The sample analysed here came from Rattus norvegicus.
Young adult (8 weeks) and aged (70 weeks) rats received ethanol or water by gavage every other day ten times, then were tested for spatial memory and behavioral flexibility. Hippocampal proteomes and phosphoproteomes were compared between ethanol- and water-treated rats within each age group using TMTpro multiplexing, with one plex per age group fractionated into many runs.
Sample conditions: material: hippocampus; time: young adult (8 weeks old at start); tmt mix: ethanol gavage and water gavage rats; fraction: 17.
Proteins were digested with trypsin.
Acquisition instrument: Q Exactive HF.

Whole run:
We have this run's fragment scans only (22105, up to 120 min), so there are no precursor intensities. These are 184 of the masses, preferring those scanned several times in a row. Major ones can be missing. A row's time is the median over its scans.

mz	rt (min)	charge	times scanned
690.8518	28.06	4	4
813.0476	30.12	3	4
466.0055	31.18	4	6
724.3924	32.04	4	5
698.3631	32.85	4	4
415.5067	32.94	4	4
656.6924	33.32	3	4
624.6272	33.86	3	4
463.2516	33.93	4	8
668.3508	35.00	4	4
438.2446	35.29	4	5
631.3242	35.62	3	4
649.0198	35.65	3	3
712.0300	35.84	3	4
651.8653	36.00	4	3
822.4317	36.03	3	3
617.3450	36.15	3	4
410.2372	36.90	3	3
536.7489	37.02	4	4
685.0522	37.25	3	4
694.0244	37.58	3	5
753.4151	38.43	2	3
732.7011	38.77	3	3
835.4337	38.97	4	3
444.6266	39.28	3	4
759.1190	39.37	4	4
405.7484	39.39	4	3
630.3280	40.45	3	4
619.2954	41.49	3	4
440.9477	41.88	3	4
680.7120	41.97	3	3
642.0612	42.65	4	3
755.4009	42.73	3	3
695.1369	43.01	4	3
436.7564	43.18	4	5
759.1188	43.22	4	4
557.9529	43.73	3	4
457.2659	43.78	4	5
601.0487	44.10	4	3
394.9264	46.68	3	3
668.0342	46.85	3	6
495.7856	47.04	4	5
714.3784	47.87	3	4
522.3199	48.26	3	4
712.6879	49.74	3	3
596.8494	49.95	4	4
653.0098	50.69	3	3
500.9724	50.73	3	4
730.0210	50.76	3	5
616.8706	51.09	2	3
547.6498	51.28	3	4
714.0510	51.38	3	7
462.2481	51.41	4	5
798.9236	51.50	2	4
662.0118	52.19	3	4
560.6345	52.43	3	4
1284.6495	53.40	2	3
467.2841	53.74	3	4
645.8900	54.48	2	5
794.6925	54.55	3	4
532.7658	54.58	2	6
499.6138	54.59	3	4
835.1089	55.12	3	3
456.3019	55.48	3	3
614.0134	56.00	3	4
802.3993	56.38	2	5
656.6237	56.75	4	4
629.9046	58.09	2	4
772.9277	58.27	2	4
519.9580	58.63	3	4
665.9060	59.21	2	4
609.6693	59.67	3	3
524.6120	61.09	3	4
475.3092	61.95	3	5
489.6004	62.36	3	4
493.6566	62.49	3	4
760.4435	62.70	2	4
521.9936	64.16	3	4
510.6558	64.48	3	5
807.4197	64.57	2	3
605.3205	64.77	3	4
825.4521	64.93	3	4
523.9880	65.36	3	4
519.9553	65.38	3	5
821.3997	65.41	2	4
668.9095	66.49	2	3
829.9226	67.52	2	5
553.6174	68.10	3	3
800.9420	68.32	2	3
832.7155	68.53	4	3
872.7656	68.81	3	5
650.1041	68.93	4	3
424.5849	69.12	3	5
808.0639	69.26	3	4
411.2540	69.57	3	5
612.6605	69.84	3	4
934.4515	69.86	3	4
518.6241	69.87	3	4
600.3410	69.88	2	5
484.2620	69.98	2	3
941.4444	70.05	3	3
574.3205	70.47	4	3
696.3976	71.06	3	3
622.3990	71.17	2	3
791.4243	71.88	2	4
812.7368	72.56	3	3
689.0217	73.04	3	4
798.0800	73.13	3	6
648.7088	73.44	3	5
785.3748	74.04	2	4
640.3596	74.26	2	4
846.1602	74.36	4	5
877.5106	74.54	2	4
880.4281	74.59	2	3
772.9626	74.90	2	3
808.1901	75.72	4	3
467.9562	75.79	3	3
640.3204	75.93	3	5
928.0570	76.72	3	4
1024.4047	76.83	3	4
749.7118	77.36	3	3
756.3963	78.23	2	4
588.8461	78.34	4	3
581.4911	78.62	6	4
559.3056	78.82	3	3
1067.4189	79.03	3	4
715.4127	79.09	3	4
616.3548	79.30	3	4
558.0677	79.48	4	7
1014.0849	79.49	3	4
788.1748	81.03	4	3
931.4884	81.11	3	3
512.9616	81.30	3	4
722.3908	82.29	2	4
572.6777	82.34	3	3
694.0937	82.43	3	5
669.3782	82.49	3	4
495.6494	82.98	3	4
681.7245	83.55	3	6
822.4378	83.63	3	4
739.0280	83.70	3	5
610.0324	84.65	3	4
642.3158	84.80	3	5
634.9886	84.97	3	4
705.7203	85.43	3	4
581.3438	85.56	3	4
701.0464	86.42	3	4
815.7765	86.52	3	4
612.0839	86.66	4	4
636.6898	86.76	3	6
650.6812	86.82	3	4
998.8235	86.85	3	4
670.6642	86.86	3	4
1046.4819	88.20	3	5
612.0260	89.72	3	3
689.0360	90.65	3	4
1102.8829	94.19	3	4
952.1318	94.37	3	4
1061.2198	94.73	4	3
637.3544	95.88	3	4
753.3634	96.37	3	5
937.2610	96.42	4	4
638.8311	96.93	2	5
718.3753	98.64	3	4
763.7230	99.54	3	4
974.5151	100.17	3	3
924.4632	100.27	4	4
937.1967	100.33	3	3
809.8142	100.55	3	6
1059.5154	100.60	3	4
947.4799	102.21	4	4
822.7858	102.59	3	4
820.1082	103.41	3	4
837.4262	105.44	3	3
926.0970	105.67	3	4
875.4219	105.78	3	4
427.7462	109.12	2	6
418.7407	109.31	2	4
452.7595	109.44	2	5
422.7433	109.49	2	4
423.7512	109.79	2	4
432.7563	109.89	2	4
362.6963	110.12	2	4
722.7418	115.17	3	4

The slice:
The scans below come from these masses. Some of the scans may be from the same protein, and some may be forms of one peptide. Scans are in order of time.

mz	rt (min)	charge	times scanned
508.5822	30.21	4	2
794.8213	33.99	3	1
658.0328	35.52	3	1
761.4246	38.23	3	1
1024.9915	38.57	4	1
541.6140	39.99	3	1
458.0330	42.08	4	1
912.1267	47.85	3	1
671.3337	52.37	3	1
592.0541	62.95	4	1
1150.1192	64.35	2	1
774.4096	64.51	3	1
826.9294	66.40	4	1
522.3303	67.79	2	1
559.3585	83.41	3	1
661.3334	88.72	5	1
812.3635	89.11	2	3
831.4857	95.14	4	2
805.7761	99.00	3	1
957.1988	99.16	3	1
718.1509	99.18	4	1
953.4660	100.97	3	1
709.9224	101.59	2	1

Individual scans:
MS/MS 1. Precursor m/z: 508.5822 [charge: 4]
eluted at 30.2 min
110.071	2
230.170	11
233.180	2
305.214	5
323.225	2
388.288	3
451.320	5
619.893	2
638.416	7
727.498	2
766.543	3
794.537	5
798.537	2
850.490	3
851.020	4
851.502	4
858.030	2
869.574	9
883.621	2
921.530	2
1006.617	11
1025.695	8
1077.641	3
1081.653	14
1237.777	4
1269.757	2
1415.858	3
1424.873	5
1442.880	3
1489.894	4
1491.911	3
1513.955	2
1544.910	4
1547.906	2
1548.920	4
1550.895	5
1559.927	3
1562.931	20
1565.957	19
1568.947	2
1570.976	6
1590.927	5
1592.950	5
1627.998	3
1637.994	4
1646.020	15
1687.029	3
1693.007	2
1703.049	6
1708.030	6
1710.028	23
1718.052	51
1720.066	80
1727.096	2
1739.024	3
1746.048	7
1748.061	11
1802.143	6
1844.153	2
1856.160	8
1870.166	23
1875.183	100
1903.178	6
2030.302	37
Assignments:
  305.214 tag ion
  451.320 y1+
  766.543 a2+
  794.537 b2+
  883.621 y2+
  1006.617 b4+
  1025.695 y4+
  1237.777 y6+
Suggested sequence: (tmtpro)-GK(tmtpro)PDAAK(tmtpro)K(tmtpro) (very likely)
Protein: High mobility group protein B1 (Hmgb1, P63159)

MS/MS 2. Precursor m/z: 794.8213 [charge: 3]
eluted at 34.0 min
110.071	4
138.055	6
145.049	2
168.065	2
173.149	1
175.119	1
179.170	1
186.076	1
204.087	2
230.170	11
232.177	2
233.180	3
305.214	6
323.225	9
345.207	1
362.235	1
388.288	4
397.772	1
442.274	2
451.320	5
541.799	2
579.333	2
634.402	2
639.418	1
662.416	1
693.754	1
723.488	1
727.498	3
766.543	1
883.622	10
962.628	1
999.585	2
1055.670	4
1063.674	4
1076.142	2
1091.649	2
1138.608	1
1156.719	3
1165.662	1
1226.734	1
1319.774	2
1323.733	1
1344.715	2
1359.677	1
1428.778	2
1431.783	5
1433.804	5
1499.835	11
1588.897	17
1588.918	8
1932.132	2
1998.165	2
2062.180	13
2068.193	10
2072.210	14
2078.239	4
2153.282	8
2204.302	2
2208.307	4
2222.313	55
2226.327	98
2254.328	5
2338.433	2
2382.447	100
Assignments:
  305.214 tag ion
  362.235 b1+
  397.772 b2++
  451.320 y1+
  766.543 a2+
  883.622 y2+
  962.628 b4+
  1055.670 y4+
  1063.674 b5+
  1156.719 y5+
  1226.734 b6+
  1319.774 y6+
  1499.835 b9+
  1588.918 y9+
  1932.132 b10+
  2382.447 parent+
Suggested sequence: (tmtpro)-GK(tmtpro)PATYTGDK(tmtpro)K(tmtpro) (very likely)
Protein: InaF motif containing 2 (Inafm2, A0ABK0LRF7)

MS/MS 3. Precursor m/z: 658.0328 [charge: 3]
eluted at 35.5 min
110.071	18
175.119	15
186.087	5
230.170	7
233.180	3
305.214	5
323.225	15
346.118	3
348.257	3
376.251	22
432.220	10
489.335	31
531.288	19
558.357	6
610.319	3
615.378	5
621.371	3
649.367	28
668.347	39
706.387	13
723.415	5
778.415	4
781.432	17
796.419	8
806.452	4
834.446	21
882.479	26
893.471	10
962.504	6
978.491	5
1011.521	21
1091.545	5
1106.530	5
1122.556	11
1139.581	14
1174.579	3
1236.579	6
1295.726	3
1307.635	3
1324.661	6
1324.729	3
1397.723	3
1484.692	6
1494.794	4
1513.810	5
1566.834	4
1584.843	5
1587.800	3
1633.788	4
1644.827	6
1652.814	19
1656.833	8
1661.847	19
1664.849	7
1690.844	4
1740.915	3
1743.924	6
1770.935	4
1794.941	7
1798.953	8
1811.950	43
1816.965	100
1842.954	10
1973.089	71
Assignments:
  175.119 y1+
  305.214 tag ion
  1106.530 y10+
  1324.729 b6+
  1494.794 b8-H2O+
  1566.834 b9-NH3+
Suggested sequence: (tmtpro)-K(tmtpro)EEAEETSALTR (very likely)
Protein: F-box only protein 4 (Fbxo4, A6KGC3)
Another precursor seems to contribute: (tmtpro)-AIC(cam)GQQETLHVQER (3+), giving y3+ 432.220, b2+ 489.335, y4+ 531.288, b3+ 649.367, y5+ 668.347, b4+ 706.387, y6+ 781.432, b5+ 834.446, y7+ 882.479, b6+ 962.504, y8+ 1011.521, b7+ 1091.545, y9+ 1139.581, y11+ 1324.661, y12+ 1484.692

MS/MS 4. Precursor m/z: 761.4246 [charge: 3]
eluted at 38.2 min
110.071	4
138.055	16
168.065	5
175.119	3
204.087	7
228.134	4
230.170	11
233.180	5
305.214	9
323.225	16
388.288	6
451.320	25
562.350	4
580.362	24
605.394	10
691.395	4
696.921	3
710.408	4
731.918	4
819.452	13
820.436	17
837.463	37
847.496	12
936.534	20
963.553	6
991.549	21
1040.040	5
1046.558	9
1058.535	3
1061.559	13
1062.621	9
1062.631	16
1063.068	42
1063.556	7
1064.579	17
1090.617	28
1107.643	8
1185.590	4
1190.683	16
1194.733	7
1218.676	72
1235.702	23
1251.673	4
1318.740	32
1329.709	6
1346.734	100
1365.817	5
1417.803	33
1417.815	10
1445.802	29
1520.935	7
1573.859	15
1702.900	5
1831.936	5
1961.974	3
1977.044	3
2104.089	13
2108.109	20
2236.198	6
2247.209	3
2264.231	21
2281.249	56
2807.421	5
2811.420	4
Assignments:
  228.134 int(VQ)
  305.214 tag ion
  451.320 y1+
  562.350 y2-H2O+
  580.362 y2+
  691.395 y3-H2O+
  819.452 y4-H2O+
  820.436 y4-NH3+
  837.463 y4+
  847.496 b5+
  936.534 y5+
  963.553 a7+
  991.549 b7+
  1062.621 a8+
  1090.617 b8+
  1190.683 a9+
  1218.676 b9+
  1318.740 a10+
  1329.709 b10-NH3+
  1346.734 b10+
  1417.803 a11+
  1445.802 b11+
  1573.859 b12+
  1702.900 b13+
  1831.936 b14+
Suggested sequence: (tmtpro)-RGTVEGSVQQVQEEK(tmtpro) (near certain)
Protein: PHD finger protein 24 (Phf24, A0A8I6GMB9)

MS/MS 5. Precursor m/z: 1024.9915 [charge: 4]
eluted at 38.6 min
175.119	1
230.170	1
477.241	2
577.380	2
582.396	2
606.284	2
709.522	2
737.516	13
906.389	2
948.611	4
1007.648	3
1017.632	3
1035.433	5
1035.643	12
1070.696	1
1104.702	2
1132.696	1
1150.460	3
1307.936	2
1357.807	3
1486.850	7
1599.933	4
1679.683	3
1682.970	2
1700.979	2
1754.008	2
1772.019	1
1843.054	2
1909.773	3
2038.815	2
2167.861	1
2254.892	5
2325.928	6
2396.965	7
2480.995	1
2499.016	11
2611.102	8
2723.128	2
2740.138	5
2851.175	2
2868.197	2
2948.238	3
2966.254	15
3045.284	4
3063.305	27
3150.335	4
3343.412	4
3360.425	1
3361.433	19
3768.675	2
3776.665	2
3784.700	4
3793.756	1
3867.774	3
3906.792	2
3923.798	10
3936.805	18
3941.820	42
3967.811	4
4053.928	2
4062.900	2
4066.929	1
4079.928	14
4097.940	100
Assignments:
  175.119 y1+
  477.241 y5+
  606.284 y6+
  709.522 a1+
  737.516 b1+
  906.389 y9+
  948.611 b3+
  1007.648 a4+
  1017.632 b4-H2O+
  1035.433 y10+
  1035.643 b4+
  1104.702 a5+
  1132.696 b5+
  1150.460 y11+
  1357.807 b7+
  1486.850 b8+
  1599.933 b9+
  1679.683 y16+
  1682.970 b10-H2O+
  1700.979 b10+
  1754.008 b11-H2O+
  1772.019 b11+
  1843.054 b12+
  1909.773 y18+
  2038.815 y19+
  2167.861 y20+
  2254.892 y21+
  2325.928 y22+
  2396.965 y23+
  2480.995 y24-NH3+
  2611.102 y25+
  2723.128 y26-NH3+
  2740.138 y26+
  2851.175 y27-NH3+
  2868.197 y27+
  2948.238 y28-NH3+
  3045.284 y29-NH3+
  3343.412 y32-NH3+
  3360.425 y32+
Suggested sequence: (tmtpro)-K(tmtpro)PNSPPQELTAASEETESNGRDDENGEESSGAR (near certain)
Protein: LIM and calponin homology domains 1 (Limch1, A0A8I5XVC5)

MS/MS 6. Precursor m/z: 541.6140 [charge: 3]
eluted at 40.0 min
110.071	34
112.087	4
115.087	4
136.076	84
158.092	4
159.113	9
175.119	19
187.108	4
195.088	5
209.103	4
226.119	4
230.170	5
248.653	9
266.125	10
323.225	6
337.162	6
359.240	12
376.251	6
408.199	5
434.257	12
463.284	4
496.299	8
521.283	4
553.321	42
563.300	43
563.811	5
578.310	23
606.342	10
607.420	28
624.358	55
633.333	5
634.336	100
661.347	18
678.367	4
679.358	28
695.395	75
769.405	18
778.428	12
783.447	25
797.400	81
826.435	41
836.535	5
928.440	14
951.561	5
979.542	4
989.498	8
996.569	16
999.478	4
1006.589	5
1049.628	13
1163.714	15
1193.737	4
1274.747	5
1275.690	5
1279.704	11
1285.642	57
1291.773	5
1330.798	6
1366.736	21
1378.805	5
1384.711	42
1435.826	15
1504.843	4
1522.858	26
Assignments:
  110.071 imm H
  112.087 imm R-NH3
  136.076 imm Y
  158.092 y1-NH3+
  175.119 y1+
  195.088 int(GH)
  209.103 int(HA)
  248.653 y4++
  266.125 int(AGH)
  337.162 int(AAGH)
  359.240 y3+
  434.257 b1+
  496.299 y4+
  553.321 y5+
  563.300 b2+
  606.342 a3+
  624.358 y6+
  634.336 b3+
  678.367 y7-NH3+
  695.395 y7+
  769.405 a4+
  797.400 b4+
  826.435 y8+
  928.440 b5+
  989.498 y9+
  999.478 b6+
Suggested sequence: (tmtpro)-EEAYMAAGHALR (near certain)
Protein: RCG59981 (Elfn2, A6HSL8)

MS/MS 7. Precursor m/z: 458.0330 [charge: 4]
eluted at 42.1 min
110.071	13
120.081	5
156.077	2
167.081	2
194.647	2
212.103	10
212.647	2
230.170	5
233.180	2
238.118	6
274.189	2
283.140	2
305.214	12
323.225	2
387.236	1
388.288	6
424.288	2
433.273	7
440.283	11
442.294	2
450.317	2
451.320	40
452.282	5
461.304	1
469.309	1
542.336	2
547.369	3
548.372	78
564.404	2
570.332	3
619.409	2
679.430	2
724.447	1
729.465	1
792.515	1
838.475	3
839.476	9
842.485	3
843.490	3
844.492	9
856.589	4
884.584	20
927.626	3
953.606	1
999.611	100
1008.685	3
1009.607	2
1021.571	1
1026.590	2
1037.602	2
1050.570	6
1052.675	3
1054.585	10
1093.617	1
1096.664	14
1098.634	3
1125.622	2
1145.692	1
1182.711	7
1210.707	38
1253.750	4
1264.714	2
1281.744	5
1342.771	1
Assignments:
  120.081 imm F
  212.103 int(PN)
  283.140 int(PNA)
  305.214 tag ion
  424.288 a1+
  451.320 y1+
  452.282 b1+
  548.372 y2+
  619.409 y3+
  856.589 a2+
  884.584 b2+
  999.611 b3+
  1096.664 b4+
  1182.711 a5+
  1210.707 b5+
  1253.750 a6+
  1264.714 b6-NH3+
  1281.744 b6+
Suggested sequence: (tmtpro)-FK(tmtpro)DPNAPK(tmtpro) (near certain)
Protein: High mobility group protein B1 (Hmgb1, P63159)

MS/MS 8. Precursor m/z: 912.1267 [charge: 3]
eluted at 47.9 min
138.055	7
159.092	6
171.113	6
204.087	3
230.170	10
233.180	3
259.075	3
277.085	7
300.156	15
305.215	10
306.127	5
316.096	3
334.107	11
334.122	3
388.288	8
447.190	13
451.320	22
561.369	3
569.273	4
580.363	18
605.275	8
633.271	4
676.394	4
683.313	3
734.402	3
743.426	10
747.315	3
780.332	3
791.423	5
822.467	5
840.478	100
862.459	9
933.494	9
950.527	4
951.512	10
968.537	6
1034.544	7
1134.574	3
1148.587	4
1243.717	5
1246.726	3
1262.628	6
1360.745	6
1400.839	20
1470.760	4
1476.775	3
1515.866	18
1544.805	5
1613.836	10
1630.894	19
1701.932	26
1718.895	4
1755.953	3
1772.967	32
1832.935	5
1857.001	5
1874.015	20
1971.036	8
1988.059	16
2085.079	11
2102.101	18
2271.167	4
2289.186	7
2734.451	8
Assignments:
  159.092 imm W
  171.113 b2+
  259.075 int(EM(ox)-H2O)
  277.085 int(EM(ox))
  300.156 b3+
  305.215 tag ion
  306.127 int(M(ox)W-CO)
  316.096 int(GEM(ox)-H2O)
  334.107 int(GEM(ox))
  334.122 int(M(ox)W)
  447.190 b4+
  451.320 y1+
  561.369 int(K(tmtpro)Q)
  569.273 b5-CH4SO+
  580.363 y2+
  605.275 a5+
  633.271 b5+
  676.394 int(DK(tmtpro)Q)
  683.313 b6-CH4SO+
  734.402 int(ADDK(tmtpro))
  743.426 y3+
  747.315 b6+
  791.423 int(DDK(tmtpro)Q)
  822.467 y4-H2O+
  840.478 y4+
  950.527 y5-H2O+
  951.512 y5-NH3+
  968.537 y5+
  1400.839 y6+
  1515.866 y7+
  1630.894 y8+
  1701.932 y9+
  1755.953 y10-NH3+
  1772.967 y10+
  1857.001 y11-NH3+
  1874.015 y11+
  1971.036 y12-NH3+
  1988.059 y12+
  2085.079 y13-NH3+
  2102.101 y13+
  2271.167 y14-NH3+
Suggested sequence: LGEM(ox)WNNTAADDK(tmtpro)QPYEK(tmtpro) (very likely); or LGEMW(ox)NNTAADDK(tmtpro)QPYEK(tmtpro) (long shot)
Protein: High mobility group protein B1 (Hmgb1, P63159)

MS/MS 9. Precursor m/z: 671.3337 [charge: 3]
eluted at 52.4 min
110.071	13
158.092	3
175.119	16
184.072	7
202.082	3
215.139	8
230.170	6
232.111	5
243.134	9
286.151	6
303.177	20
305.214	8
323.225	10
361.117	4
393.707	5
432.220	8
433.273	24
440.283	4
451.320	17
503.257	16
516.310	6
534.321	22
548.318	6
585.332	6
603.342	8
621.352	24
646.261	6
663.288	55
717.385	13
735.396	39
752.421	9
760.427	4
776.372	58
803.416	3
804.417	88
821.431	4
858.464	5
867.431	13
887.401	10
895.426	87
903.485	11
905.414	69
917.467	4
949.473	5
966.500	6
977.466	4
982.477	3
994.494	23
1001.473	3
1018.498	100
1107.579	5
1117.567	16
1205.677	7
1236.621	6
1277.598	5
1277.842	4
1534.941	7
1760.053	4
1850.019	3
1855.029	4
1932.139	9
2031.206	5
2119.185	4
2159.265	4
Assignments:
  158.092 y1-NH3+
  175.119 y1+
  184.072 int(SN-H2O)
  202.082 int(SN)
  215.139 int(LE-CO)
  243.134 int(LE)
  286.151 y2-NH3+
  303.177 y2+
  305.214 tag ion
  361.117 int(C(cam)AE)
  432.220 y3+
  433.273 b1+
  503.257 y4+
  516.310 b2-H2O+
  534.321 b2+
  603.342 b3-H2O+
  621.352 b3+
  646.261 y5-NH3+
  663.288 y5+
  717.385 b4-H2O+
  735.396 b4+
  776.372 y6+
  867.431 a5+
  887.401 y7-H2O+
  895.426 b5+
  905.414 y7+
  966.500 a6+
  977.466 b6-NH3+
  994.494 b6+
  1001.473 y8-NH3+
  1018.498 y8+
  1107.579 b7+
  1117.567 y9+
  1236.621 b8+
  1277.598 y10+
Suggested sequence: (tmtpro)-QTSNC(cam)VLEIC(cam)AEQR (near certain)
Protein: NCK associated protein 1 like (Nckap1l, A0ABK0L3V1)

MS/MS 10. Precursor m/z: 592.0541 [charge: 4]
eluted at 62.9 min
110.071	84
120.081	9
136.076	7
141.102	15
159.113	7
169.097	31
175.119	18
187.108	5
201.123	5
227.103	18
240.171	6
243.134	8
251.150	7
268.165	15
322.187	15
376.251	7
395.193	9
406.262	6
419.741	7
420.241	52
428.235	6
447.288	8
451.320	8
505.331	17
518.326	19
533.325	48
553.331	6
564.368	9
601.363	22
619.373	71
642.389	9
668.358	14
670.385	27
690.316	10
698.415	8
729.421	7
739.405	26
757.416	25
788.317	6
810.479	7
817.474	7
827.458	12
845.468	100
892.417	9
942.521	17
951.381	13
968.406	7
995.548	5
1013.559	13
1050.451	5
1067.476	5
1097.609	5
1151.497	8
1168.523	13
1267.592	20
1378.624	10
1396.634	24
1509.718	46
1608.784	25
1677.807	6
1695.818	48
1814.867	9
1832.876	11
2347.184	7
Assignments:
  110.071 imm H
  136.076 imm Y
  159.113 int(SV-CO)
  169.097 int(SV-H2O)
  175.119 y1+
  187.108 int(SV)
  201.123 int(VT)
  243.134 int(LE)
  251.150 int(IH)
  419.741 b5-H2O++
  420.241 b1+
  428.235 y3-H2O+
  505.331 a2+
  533.325 b2+
  642.389 a3+
  670.385 b3+
  690.316 y5+
  729.421 a4+
  739.405 b4-H2O+
  757.416 b4+
  788.317 y6-NH3+
  951.381 y7-NH3+
  968.406 y7+
  1050.451 y8-NH3+
  1067.476 y8+
  1151.497 y9-NH3+
  1168.523 y9+
  1267.592 y10+
  1378.624 y11-H2O+
  1396.634 y11+
  1509.718 y12+
  1608.784 y13+
  1677.807 y14-H2O+
  1695.818 y14+
  1814.867 y15-H2O+
  1832.876 y15+
Suggested sequence: (tmtpro)-DIHSVLEVTVYDEDRDR (near certain)
Protein: Multiple C2 and transmembrane domain-containing protein 1 (Mctp1, D4ABL6)

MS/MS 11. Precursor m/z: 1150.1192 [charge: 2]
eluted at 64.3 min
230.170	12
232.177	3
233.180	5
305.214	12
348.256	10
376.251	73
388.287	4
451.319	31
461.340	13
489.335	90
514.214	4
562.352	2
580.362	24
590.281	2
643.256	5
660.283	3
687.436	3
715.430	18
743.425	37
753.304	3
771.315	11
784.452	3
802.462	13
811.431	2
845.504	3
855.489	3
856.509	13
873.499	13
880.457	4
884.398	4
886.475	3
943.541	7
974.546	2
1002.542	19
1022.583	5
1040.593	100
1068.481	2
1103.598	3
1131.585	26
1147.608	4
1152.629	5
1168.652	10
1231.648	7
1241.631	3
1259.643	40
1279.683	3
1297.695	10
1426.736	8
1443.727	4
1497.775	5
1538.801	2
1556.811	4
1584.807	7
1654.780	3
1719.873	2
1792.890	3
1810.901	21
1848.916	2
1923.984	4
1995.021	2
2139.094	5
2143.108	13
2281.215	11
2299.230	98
Assignments:
  305.214 tag ion
  348.256 a1+
  376.251 b1+
  451.319 y1+
  461.340 a2+
  489.335 b2+
  514.214 int(PESAE)
  562.352 y2-H2O+
  580.362 y2+
  590.281 int(PSLYE)
  643.256 int(PESAEE)
  687.436 a4+
  715.430 b4+
  743.425 y3+
  784.452 b5-H2O+
  802.462 b5+
  845.504 a6+
  855.489 b6-H2O+
  856.509 y4+
  873.499 b6+
  943.541 y5+
  974.546 a7+
  1002.542 b7+
  1022.583 y6-H2O+
  1040.593 y6+
  1131.585 b8+
  1168.652 y7+
  1231.648 a9+
  1241.631 b9-H2O+
  1259.643 b9+
  1279.683 y8-H2O+
  1297.695 y8+
  1426.736 y9+
  1443.727 b11+
  1497.775 y10+
  1538.801 b12-H2O+
  1556.811 b12+
  1584.807 y11+
  1719.873 b13+
  1792.890 y13-H2O+
  1810.901 y13+
  1848.916 b14+
  1923.984 y14+
  2299.230 parent+
Suggested sequence: (tmtpro)-ALPESAEEQPSLYEK(tmtpro) (near certain)
Protein: Novel acetylcholine receptor chaperone (Tmem35a, Q6JAM9)

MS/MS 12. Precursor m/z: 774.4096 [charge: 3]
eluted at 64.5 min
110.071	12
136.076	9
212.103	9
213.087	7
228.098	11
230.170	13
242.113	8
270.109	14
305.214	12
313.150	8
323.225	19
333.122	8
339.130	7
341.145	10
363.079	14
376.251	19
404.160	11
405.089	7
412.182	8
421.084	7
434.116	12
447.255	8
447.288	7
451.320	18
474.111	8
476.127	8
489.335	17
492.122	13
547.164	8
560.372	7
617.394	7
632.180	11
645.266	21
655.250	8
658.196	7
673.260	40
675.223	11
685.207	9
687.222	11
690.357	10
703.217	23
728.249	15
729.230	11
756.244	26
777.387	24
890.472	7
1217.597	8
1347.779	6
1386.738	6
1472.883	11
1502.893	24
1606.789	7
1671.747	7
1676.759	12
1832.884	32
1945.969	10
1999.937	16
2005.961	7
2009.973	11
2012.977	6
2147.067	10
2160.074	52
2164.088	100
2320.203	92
Assignments: no assignments
Suggested sequence: no peptide assigned

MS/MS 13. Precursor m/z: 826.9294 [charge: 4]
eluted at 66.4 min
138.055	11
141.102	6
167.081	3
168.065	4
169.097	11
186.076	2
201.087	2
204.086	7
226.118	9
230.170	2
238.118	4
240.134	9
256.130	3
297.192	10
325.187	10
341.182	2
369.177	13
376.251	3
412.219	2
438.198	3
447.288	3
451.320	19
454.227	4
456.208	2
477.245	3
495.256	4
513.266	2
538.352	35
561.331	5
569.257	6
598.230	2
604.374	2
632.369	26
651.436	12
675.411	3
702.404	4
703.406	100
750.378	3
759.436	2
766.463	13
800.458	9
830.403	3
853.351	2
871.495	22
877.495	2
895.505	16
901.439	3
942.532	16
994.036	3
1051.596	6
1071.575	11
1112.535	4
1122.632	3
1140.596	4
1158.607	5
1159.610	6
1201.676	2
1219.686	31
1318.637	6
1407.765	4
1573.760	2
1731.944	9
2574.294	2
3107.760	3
Assignments:
  141.102 int(AP-CO)
  169.097 int(AP)
  201.087 int(AE)
  226.118 int(PAG)
  238.118 int(PSA-H2O)
  240.134 int(AAP)
  256.130 int(PSA)
  325.187 int(PAGV)
  369.177 int(PAAE)
  376.251 b1+
  412.219 int(PAGVS)
  447.288 b2+
  451.320 y1+
  454.227 int(PAGVE)
  456.208 int(PAAES)
  513.266 int(PAGVST)
  538.352 y2+
  561.331 b4+
  569.257 int(PAGVED)
  604.374 a5+
  632.369 b5+
  651.436 y3+
  675.411 a6+
  703.406 b6+
  766.463 y4+
  800.458 b7+
  871.495 b8+
  877.495 y5-H2O+
  895.505 y5+
  942.532 b9+
  994.036 y18++
  1051.596 y7+
  1071.575 b10+
  1122.632 y8+
  1140.596 b11-H2O+
  1158.607 b11+
  1159.610 b11+ isotope
  1201.676 y9-H2O+
  1219.686 y9+
  1318.637 b12+
  1407.765 y11+
  1573.760 b15+
  1731.944 y15+
Suggested sequence: (tmtpro)-AAGGAAPAAESC(cam)PSAPAGVSTPAGVEDLSK(tmtpro) (near certain)
Protein: Coiled-coil domain containing 85A (Ccdc85a, A0ABK0LS67)

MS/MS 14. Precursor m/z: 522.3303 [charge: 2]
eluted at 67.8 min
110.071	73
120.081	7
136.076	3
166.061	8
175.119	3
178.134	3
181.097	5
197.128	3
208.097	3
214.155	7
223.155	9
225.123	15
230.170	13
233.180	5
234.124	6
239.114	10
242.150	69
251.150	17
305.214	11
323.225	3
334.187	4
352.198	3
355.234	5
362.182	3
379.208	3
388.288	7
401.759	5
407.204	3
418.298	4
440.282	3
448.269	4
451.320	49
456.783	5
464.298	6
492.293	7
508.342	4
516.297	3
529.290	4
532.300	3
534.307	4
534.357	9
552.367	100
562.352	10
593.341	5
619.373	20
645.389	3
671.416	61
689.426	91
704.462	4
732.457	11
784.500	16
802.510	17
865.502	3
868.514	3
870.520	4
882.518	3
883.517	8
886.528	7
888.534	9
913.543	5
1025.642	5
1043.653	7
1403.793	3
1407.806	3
Assignments:
  110.071 imm H
  214.155 a3+
  223.155 int(LH-CO)
  239.114 int(HT)
  242.150 b3+
  251.150 int(LH)
  305.214 tag ion
  334.187 int(LHT-H2O)
  352.198 int(LHT)
  355.234 b4+
  379.208 int(GALH)
  401.759 y4++
  451.320 y1+
  456.783 y6-H2O++
  464.298 a5+
  492.293 b5+
  534.357 y2-H2O+
  552.367 y2+
  593.341 b6+
  671.416 y3-H2O+
  689.426 y3+
  784.500 y4-H2O+
  802.510 y4+
  913.543 y6-NH3+
  1043.653 parent+
Suggested sequence: IGALHTK(tmtpro) (toss-up)

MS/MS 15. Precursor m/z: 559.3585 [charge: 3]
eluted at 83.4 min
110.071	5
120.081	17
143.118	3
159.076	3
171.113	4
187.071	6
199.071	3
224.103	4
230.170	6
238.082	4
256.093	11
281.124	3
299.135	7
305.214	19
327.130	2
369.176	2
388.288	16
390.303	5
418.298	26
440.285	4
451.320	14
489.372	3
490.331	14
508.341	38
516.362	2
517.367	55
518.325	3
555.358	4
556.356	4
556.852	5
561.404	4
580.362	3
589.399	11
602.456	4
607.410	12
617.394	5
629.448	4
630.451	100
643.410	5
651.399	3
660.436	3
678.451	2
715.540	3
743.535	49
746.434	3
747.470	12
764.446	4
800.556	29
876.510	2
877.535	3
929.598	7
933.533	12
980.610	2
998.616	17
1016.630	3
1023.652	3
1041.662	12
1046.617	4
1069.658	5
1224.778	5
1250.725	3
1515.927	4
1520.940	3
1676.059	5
Assignments:
  143.118 int(LG-CO)
  159.076 int(GE-CO)
  171.113 int(LG)
  187.071 int(GE)
  199.071 int(ES(-h2o))
  238.082 int(GES(-h2o)-H2O)
  256.093 int(GES(-h2o))
  305.214 tag ion
  327.130 int(GES(-h2o)A)
  369.176 int(LGES(-h2o))
  390.303 a1+
  418.298 b1+
  451.320 y1+
  489.372 a2+
  490.331 y2-H2O+
  508.341 y2+
  517.367 b2+
  589.399 y3-H2O+
  602.456 a3+
  607.410 y3+
  630.451 b3+
  660.436 y4-H2O+
  678.451 y4+
  715.540 a4+
  743.535 b4+
  747.470 y5+
  800.556 b5+
  876.510 y6+
  929.598 b6+
  933.533 y7+
  980.610 b7-H2O+
  998.616 b7+
  1041.662 a8+
  1046.617 y8+
  1069.658 b8+
  1676.059 parent+
Suggested sequence: (tmtpro)-LVLLGES(-h2o)AVGK(tmtpro) (very likely)
Protein: small monomeric GTPase (Rab5c, F7ERX6)

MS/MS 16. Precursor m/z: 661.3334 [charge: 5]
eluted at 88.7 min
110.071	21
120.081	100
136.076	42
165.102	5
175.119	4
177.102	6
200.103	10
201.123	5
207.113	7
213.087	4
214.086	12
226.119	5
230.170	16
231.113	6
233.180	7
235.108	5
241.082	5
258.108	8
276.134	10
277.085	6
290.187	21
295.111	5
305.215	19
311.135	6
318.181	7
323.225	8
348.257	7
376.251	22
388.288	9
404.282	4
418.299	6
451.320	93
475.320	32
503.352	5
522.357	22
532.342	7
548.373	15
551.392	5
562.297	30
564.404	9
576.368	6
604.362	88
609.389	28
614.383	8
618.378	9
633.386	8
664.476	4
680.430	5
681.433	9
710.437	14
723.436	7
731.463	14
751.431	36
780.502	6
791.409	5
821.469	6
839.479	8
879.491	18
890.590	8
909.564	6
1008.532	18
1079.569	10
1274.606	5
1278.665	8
Assignments:
  120.081 imm F
  136.076 imm Y
  200.103 int(AQ)
  201.123 int(SL)
  207.113 int(AY-CO)
  235.108 int(AY)
  258.108 int(QE)
  276.134 int(FQ)
  277.085 int(M(ox)E)
  295.111 int(FM(ox))
  305.215 tag ion
  348.257 a1+
  376.251 b1+
  451.320 y1+
  475.320 b2+
  522.357 y2+
  576.368 a3+
  604.362 b3+
  609.389 y3+
  710.437 y4+
  723.436 a4+
  751.431 b4+
  821.469 y5-H2O+
  839.479 y5+
  879.491 b5+
  1008.532 b6+
  1079.569 b7+
  1278.665 b9+
Suggested sequence: (tmtpro)-AVEFQEAQAYADDNSLLFM(ox)ETSAK(tmtpro) (near certain)
Protein: small monomeric GTPase (Rab5c, F7ERX6)

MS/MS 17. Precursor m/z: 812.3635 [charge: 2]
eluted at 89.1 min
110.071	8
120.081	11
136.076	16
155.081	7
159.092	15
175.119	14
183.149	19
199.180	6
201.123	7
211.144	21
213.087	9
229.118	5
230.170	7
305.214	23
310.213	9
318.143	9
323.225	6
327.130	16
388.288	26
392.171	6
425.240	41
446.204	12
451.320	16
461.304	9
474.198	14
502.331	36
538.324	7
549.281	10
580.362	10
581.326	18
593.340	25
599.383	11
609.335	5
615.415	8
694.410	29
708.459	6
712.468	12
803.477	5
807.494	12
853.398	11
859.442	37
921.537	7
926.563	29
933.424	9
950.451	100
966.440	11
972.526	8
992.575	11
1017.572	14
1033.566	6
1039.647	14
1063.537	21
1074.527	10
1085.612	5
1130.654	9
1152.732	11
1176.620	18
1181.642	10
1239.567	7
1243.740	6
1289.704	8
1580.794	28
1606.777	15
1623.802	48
Assignments: no assignments
Suggested sequence: unknown

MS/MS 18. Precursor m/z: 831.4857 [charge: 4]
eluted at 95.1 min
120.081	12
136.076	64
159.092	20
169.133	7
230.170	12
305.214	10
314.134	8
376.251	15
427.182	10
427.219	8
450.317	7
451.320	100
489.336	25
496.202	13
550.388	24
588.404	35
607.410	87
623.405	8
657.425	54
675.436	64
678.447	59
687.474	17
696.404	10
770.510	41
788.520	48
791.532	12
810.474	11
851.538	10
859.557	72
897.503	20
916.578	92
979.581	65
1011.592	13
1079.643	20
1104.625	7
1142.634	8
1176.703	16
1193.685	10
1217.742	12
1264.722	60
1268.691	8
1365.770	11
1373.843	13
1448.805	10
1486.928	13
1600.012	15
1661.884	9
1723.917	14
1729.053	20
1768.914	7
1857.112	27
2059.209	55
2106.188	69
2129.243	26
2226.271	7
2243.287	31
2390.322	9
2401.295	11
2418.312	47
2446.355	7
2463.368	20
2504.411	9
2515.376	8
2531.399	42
Assignments:
  136.076 imm Y
  305.214 tag ion
  314.134 int(PSE)
  376.251 b1+
  427.219 int(PSEL)
  451.320 y1+
  489.336 b2+
  550.388 y2+
  588.404 b3+
  607.410 y3+
  657.425 b4-H2O+
  675.436 b4+
  678.447 y4+
  770.510 b5-H2O+
  788.520 b5+
  791.532 y5+
  859.557 b6+
  916.578 b7+
  979.581 y15++
  1079.643 b8+
  1193.685 b9+
  1217.742 y9+
  1264.722 b10+
  1365.770 b11+
  1373.843 y10+
  1448.805 b12-H2O+
  1486.928 y11+
  1600.012 y12+
  1723.917 b14+
  1729.053 y13+
  1857.112 y14+
  2059.209 y16+
  2106.188 b17+
  2226.271 y18-H2O+
  2390.322 y19-NH3+
  2401.295 b20-H2O+
  2446.355 y20-H2O+
  2515.376 b21-NH3+
Suggested sequence: (tmtpro)-AIVSLAGYNATTQEILRPSELLAGVK(tmtpro) (near certain)
Protein: NCK associated protein 1 like (Nckap1l, A0ABK0L3V1)

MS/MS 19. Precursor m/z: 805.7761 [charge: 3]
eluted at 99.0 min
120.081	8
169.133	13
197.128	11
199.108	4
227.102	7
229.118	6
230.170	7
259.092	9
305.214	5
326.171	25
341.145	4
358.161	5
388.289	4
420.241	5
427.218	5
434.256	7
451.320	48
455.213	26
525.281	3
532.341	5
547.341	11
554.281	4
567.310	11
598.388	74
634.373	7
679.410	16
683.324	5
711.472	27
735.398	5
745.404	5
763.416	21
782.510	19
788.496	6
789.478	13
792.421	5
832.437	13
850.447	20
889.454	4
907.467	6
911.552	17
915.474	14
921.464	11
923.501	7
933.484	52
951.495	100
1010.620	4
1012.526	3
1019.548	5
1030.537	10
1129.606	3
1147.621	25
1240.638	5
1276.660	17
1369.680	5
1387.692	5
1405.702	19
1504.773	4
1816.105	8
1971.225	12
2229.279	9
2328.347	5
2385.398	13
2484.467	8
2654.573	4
Assignments:
  120.081 imm F
  169.133 int(PV-CO)
  197.128 int(PV)
  199.108 int(TP)
  229.118 int(VE)
  259.092 int(EE)
  305.214 tag ion
  326.171 int(PVE)
  358.161 int(VEE)
  427.218 int(TPVE)
  434.256 b1+
  451.320 y1+
  455.213 int(PVEE)
  547.341 b2+
  554.281 int(PVEEV)
  598.388 y2+
  634.373 b3+
  683.324 int(PVEEVE)
  711.472 y3+
  745.404 b4-H2O+
  763.416 b4+
  782.510 y4+
  832.437 b5-H2O+
  850.447 b5+
  911.552 y5+
  923.501 a6+
  933.484 b6-H2O+
  951.495 b6+
  1010.620 y6+
  1030.537 b7-H2O+
  1129.606 b8-H2O+
  1147.621 b8+
  1276.660 b9+
  1387.692 b10-H2O+
  1405.702 b10+
  1504.773 b11+
Suggested sequence: (tmtpro)-EISESTPVEEVEALFK(tmtpro) (near certain)
Protein: La ribonucleoprotein 4B (Larp4b, A0A8I6AUI4)

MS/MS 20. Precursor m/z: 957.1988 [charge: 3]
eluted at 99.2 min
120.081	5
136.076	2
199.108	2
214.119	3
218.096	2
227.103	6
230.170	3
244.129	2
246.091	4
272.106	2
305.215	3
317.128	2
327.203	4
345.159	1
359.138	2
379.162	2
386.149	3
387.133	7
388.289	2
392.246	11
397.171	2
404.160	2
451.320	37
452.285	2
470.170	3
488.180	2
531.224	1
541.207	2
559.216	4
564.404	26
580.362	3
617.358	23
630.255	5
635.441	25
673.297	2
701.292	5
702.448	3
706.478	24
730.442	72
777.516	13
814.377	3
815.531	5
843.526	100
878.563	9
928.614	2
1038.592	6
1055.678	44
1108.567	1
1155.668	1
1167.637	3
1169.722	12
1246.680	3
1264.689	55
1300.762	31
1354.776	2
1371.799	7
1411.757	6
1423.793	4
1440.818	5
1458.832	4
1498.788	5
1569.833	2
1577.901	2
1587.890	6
Assignments:
  120.081 imm F
  199.108 int(PE-CO)
  214.119 int(VN)
  218.096 int(NM-CO)
  227.103 int(PE)
  244.129 int(TAA)
  246.091 int(NM)
  305.215 tag ion
  317.128 int(NMA)
  327.203 int(LVN)
  345.159 int(VNM)
  387.133 int(PEC(cam))
  392.246 b1+
  404.160 int(NMAS)
  451.320 y1+
  452.285 int(PQLI)
  488.180 int(PEC(cam)T)
  559.216 int(PEC(cam)TA)
  564.404 y2+
  617.358 b3+
  630.255 int(PEC(cam)TAA)
  635.441 y3+
  702.448 a4+
  706.478 y4+
  730.442 b4+
  777.516 y5+
  815.531 a5+
  843.526 b5+
  878.563 y6+
  1038.592 y7+
  1055.678 b7+
  1167.637 y8+
  1169.722 b8+
  1246.680 y9-H2O+
  1264.689 y9+
  1300.762 b9+
  1354.776 b10-NH3+
  1371.799 b10+
  1411.757 y10+
  1440.818 b11-H2O+
  1458.832 b11+
  1498.788 y11+
  1569.833 y12+
  1587.890 b12-H2O+
Suggested sequence: (tmtpro)-SPQLILVNMASFPEC(cam)TAAAIK(tmtpro) (near certain)
Protein: Ribosome-recycling factor, mitochondrial (Mrrf, Q5RKI9)

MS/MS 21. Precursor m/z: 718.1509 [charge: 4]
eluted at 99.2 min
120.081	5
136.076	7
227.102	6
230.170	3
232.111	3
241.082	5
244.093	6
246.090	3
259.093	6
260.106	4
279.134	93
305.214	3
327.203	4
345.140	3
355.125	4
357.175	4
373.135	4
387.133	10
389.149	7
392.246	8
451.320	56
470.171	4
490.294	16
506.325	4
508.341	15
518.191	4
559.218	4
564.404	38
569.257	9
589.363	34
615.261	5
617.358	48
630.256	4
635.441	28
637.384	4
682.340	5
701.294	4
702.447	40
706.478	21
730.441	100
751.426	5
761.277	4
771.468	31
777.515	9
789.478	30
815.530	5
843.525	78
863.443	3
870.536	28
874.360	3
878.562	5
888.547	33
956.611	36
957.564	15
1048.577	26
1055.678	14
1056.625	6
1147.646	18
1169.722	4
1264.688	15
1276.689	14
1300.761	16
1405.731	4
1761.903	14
Same neutral mass as scan 20, in a different charge state and at about the same time. Shared peaks include that scan's b9+, y1+, y2+, y3+, y4+, y5+, y6+ and y9+.
Assignments:
  120.081 imm F
  227.102 int(PE)
  246.090 int(NM)
  305.214 tag ion
  327.203 int(LVN)
  387.133 int(PEC(cam))
  392.246 b1+
  451.320 y1+
  559.218 int(PEC(cam)TA)
  564.404 y2+
  589.363 a3+
  617.358 b3+
  630.256 int(PEC(cam)TAA)
  635.441 y3+
  702.447 a4+
  706.478 y4+
  730.441 b4+
  777.515 y5+
  815.530 a5+
  843.525 b5+
  878.562 y6+
  956.611 b6+
  1055.678 b7+
  1169.722 b8+
  1264.688 y9+
  1300.761 b9+
Suggested sequence: (tmtpro)-SPQLILVNMASFPEC(cam)TAAAIK(tmtpro) (near certain)
Protein: Ribosome-recycling factor, mitochondrial (Mrrf, Q5RKI9)

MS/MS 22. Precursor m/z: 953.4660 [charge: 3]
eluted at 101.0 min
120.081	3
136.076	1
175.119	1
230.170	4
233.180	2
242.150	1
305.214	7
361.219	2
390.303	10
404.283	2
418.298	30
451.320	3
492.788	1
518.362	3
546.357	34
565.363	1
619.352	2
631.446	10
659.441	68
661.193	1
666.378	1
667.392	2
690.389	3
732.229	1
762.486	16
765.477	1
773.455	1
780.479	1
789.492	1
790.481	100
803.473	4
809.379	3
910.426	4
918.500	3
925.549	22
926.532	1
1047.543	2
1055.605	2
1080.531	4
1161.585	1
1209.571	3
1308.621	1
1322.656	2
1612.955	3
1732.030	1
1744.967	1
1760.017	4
Assignments:
  120.081 imm F
  175.119 y1+
  305.214 tag ion
  361.219 y3+
  619.352 b2+
  690.389 b3+
  803.473 b4+
  809.379 y7+
  910.426 y8+
  918.500 b5+
  1047.543 b6+
  1080.531 y10+
  1161.585 b7+
  1209.571 y11+
  1308.621 b8+
  1322.656 y12+
Suggested sequence: (tmtpro)-WQALDENM(ox)DLLEGITGFEDSVR (very likely)
Protein: Eukaryotic translation initiation factor 3 subunit K (Eif3k, A0A8I6AIB7)

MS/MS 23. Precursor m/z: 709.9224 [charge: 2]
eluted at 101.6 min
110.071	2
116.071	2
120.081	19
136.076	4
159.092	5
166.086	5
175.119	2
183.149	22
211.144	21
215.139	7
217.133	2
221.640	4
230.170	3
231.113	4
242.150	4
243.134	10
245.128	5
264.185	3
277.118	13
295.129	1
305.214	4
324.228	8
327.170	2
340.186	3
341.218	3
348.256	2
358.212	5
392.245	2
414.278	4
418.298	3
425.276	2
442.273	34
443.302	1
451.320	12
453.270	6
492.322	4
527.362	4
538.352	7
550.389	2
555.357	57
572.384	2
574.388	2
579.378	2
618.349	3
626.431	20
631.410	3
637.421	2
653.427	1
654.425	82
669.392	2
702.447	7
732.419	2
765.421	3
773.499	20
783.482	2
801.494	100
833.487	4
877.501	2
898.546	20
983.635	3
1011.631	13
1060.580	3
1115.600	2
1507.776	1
Assignments:
  110.071 imm H
  120.081 imm F
  166.086 y1+
  183.149 int(PL-CO)
  211.144 int(PL)
  215.139 int(LE-CO)
  217.133 int(FP-CO)
  243.134 int(LE)
  245.128 int(FP)
  277.118 y2-H2O+
  295.129 y2+
  305.214 tag ion
  324.228 int(PLL)
  358.212 int(FPL)
  392.245 b4-H2O++
  414.278 a1+
  442.273 b1+
  453.270 int(PLLE)
  527.362 a2+
  555.357 b2+
  618.349 y5+
  626.431 a3+
  654.425 b3+
  765.421 y6+
  773.499 a4+
  783.482 b4-H2O+
  801.494 b4+
  898.546 b5+
  983.635 a6+
  1011.631 b6+
Suggested sequence: (tmtpro)-HLVFPLLEF (near certain)
Protein: Eukaryotic translation initiation factor 3 subunit E (Eif3e, Q641X8)

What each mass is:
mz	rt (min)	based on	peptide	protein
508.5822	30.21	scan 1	(tmtpro)-GK(tmtpro)PDAAK(tmtpro)K(tmtpro)	Hmgb1
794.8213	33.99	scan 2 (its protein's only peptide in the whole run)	(tmtpro)-GK(tmtpro)PATYTGDK(tmtpro)K(tmtpro)	Inafm2 (rests on one peptide)
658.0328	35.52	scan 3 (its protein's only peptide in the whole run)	(tmtpro)-K(tmtpro)EEAEETSALTR	Fbxo4 (rests on one peptide)
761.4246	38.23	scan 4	(tmtpro)-RGTVEGSVQQVQEEK(tmtpro)	Phf24
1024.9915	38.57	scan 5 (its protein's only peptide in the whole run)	(tmtpro)-K(tmtpro)PNSPPQELTAASEETESNGRDDENGEESSGAR	Limch1 (rests on one peptide)
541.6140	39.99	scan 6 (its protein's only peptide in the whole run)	(tmtpro)-EEAYMAAGHALR	Elfn2 (rests on one peptide)
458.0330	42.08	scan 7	(tmtpro)-FK(tmtpro)DPNAPK(tmtpro)	Hmgb1
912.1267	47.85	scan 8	LGEM(ox)WNNTAADDK(tmtpro)QPYEK(tmtpro) (site uncertain)	Hmgb1
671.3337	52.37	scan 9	(tmtpro)-QTSNC(cam)VLEIC(cam)AEQR	Nckap1l
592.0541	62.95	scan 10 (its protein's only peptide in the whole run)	(tmtpro)-DIHSVLEVTVYDEDRDR	Mctp1 (rests on one peptide)
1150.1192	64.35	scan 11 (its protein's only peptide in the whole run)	(tmtpro)-ALPESAEEQPSLYEK(tmtpro)	Tmem35a (rests on one peptide)
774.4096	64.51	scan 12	unknown	-
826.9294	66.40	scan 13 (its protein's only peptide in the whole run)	(tmtpro)-AAGGAAPAAESC(cam)PSAPAGVSTPAGVEDLSK(tmtpro)	Ccdc85a (rests on one peptide)
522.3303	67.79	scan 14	IGALHTK(tmtpro) (only a guess)	-
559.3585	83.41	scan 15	(tmtpro)-LVLLGES(-h2o)AVGK(tmtpro)	Rab5c
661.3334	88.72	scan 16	(tmtpro)-AVEFQEAQAYADDNSLLFM(ox)ETSAK(tmtpro)	Rab5c
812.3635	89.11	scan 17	unknown	-
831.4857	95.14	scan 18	(tmtpro)-AIVSLAGYNATTQEILRPSELLAGVK(tmtpro)	Nckap1l
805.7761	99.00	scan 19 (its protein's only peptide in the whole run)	(tmtpro)-EISESTPVEEVEALFK(tmtpro)	Larp4b (rests on one peptide)
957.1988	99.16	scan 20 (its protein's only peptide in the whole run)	(tmtpro)-SPQLILVNMASFPEC(cam)TAAAIK(tmtpro)	Mrrf (rests on one peptide)
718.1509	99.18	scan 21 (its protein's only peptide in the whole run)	(tmtpro)-SPQLILVNMASFPEC(cam)TAAAIK(tmtpro)	Mrrf (rests on one peptide)
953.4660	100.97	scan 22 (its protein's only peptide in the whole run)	(tmtpro)-WQALDENM(ox)DLLEGITGFEDSVR	Eif3k (rests on one peptide)
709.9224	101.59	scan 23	(tmtpro)-HLVFPLLEF	Eif3e

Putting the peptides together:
- Scans 1, 7 and 8: 3 peptides of High mobility group protein B1 (Hmgb1, P63159). These scans cover residues 89-96, 129-146 and 166-173 of its 215 residues.
- Scans 9 and 18: 2 peptides of NCK associated protein 1 like (Nckap1l, A0ABK0L3V1). These scans cover residues 608-621 and 720-745 of its 1172 residues.
- Scans 15 and 16: 2 peptides of small monomeric GTPase (Rab5c, F7ERX6). These scans cover residues 24-34 and 143-166 of its 216 residues.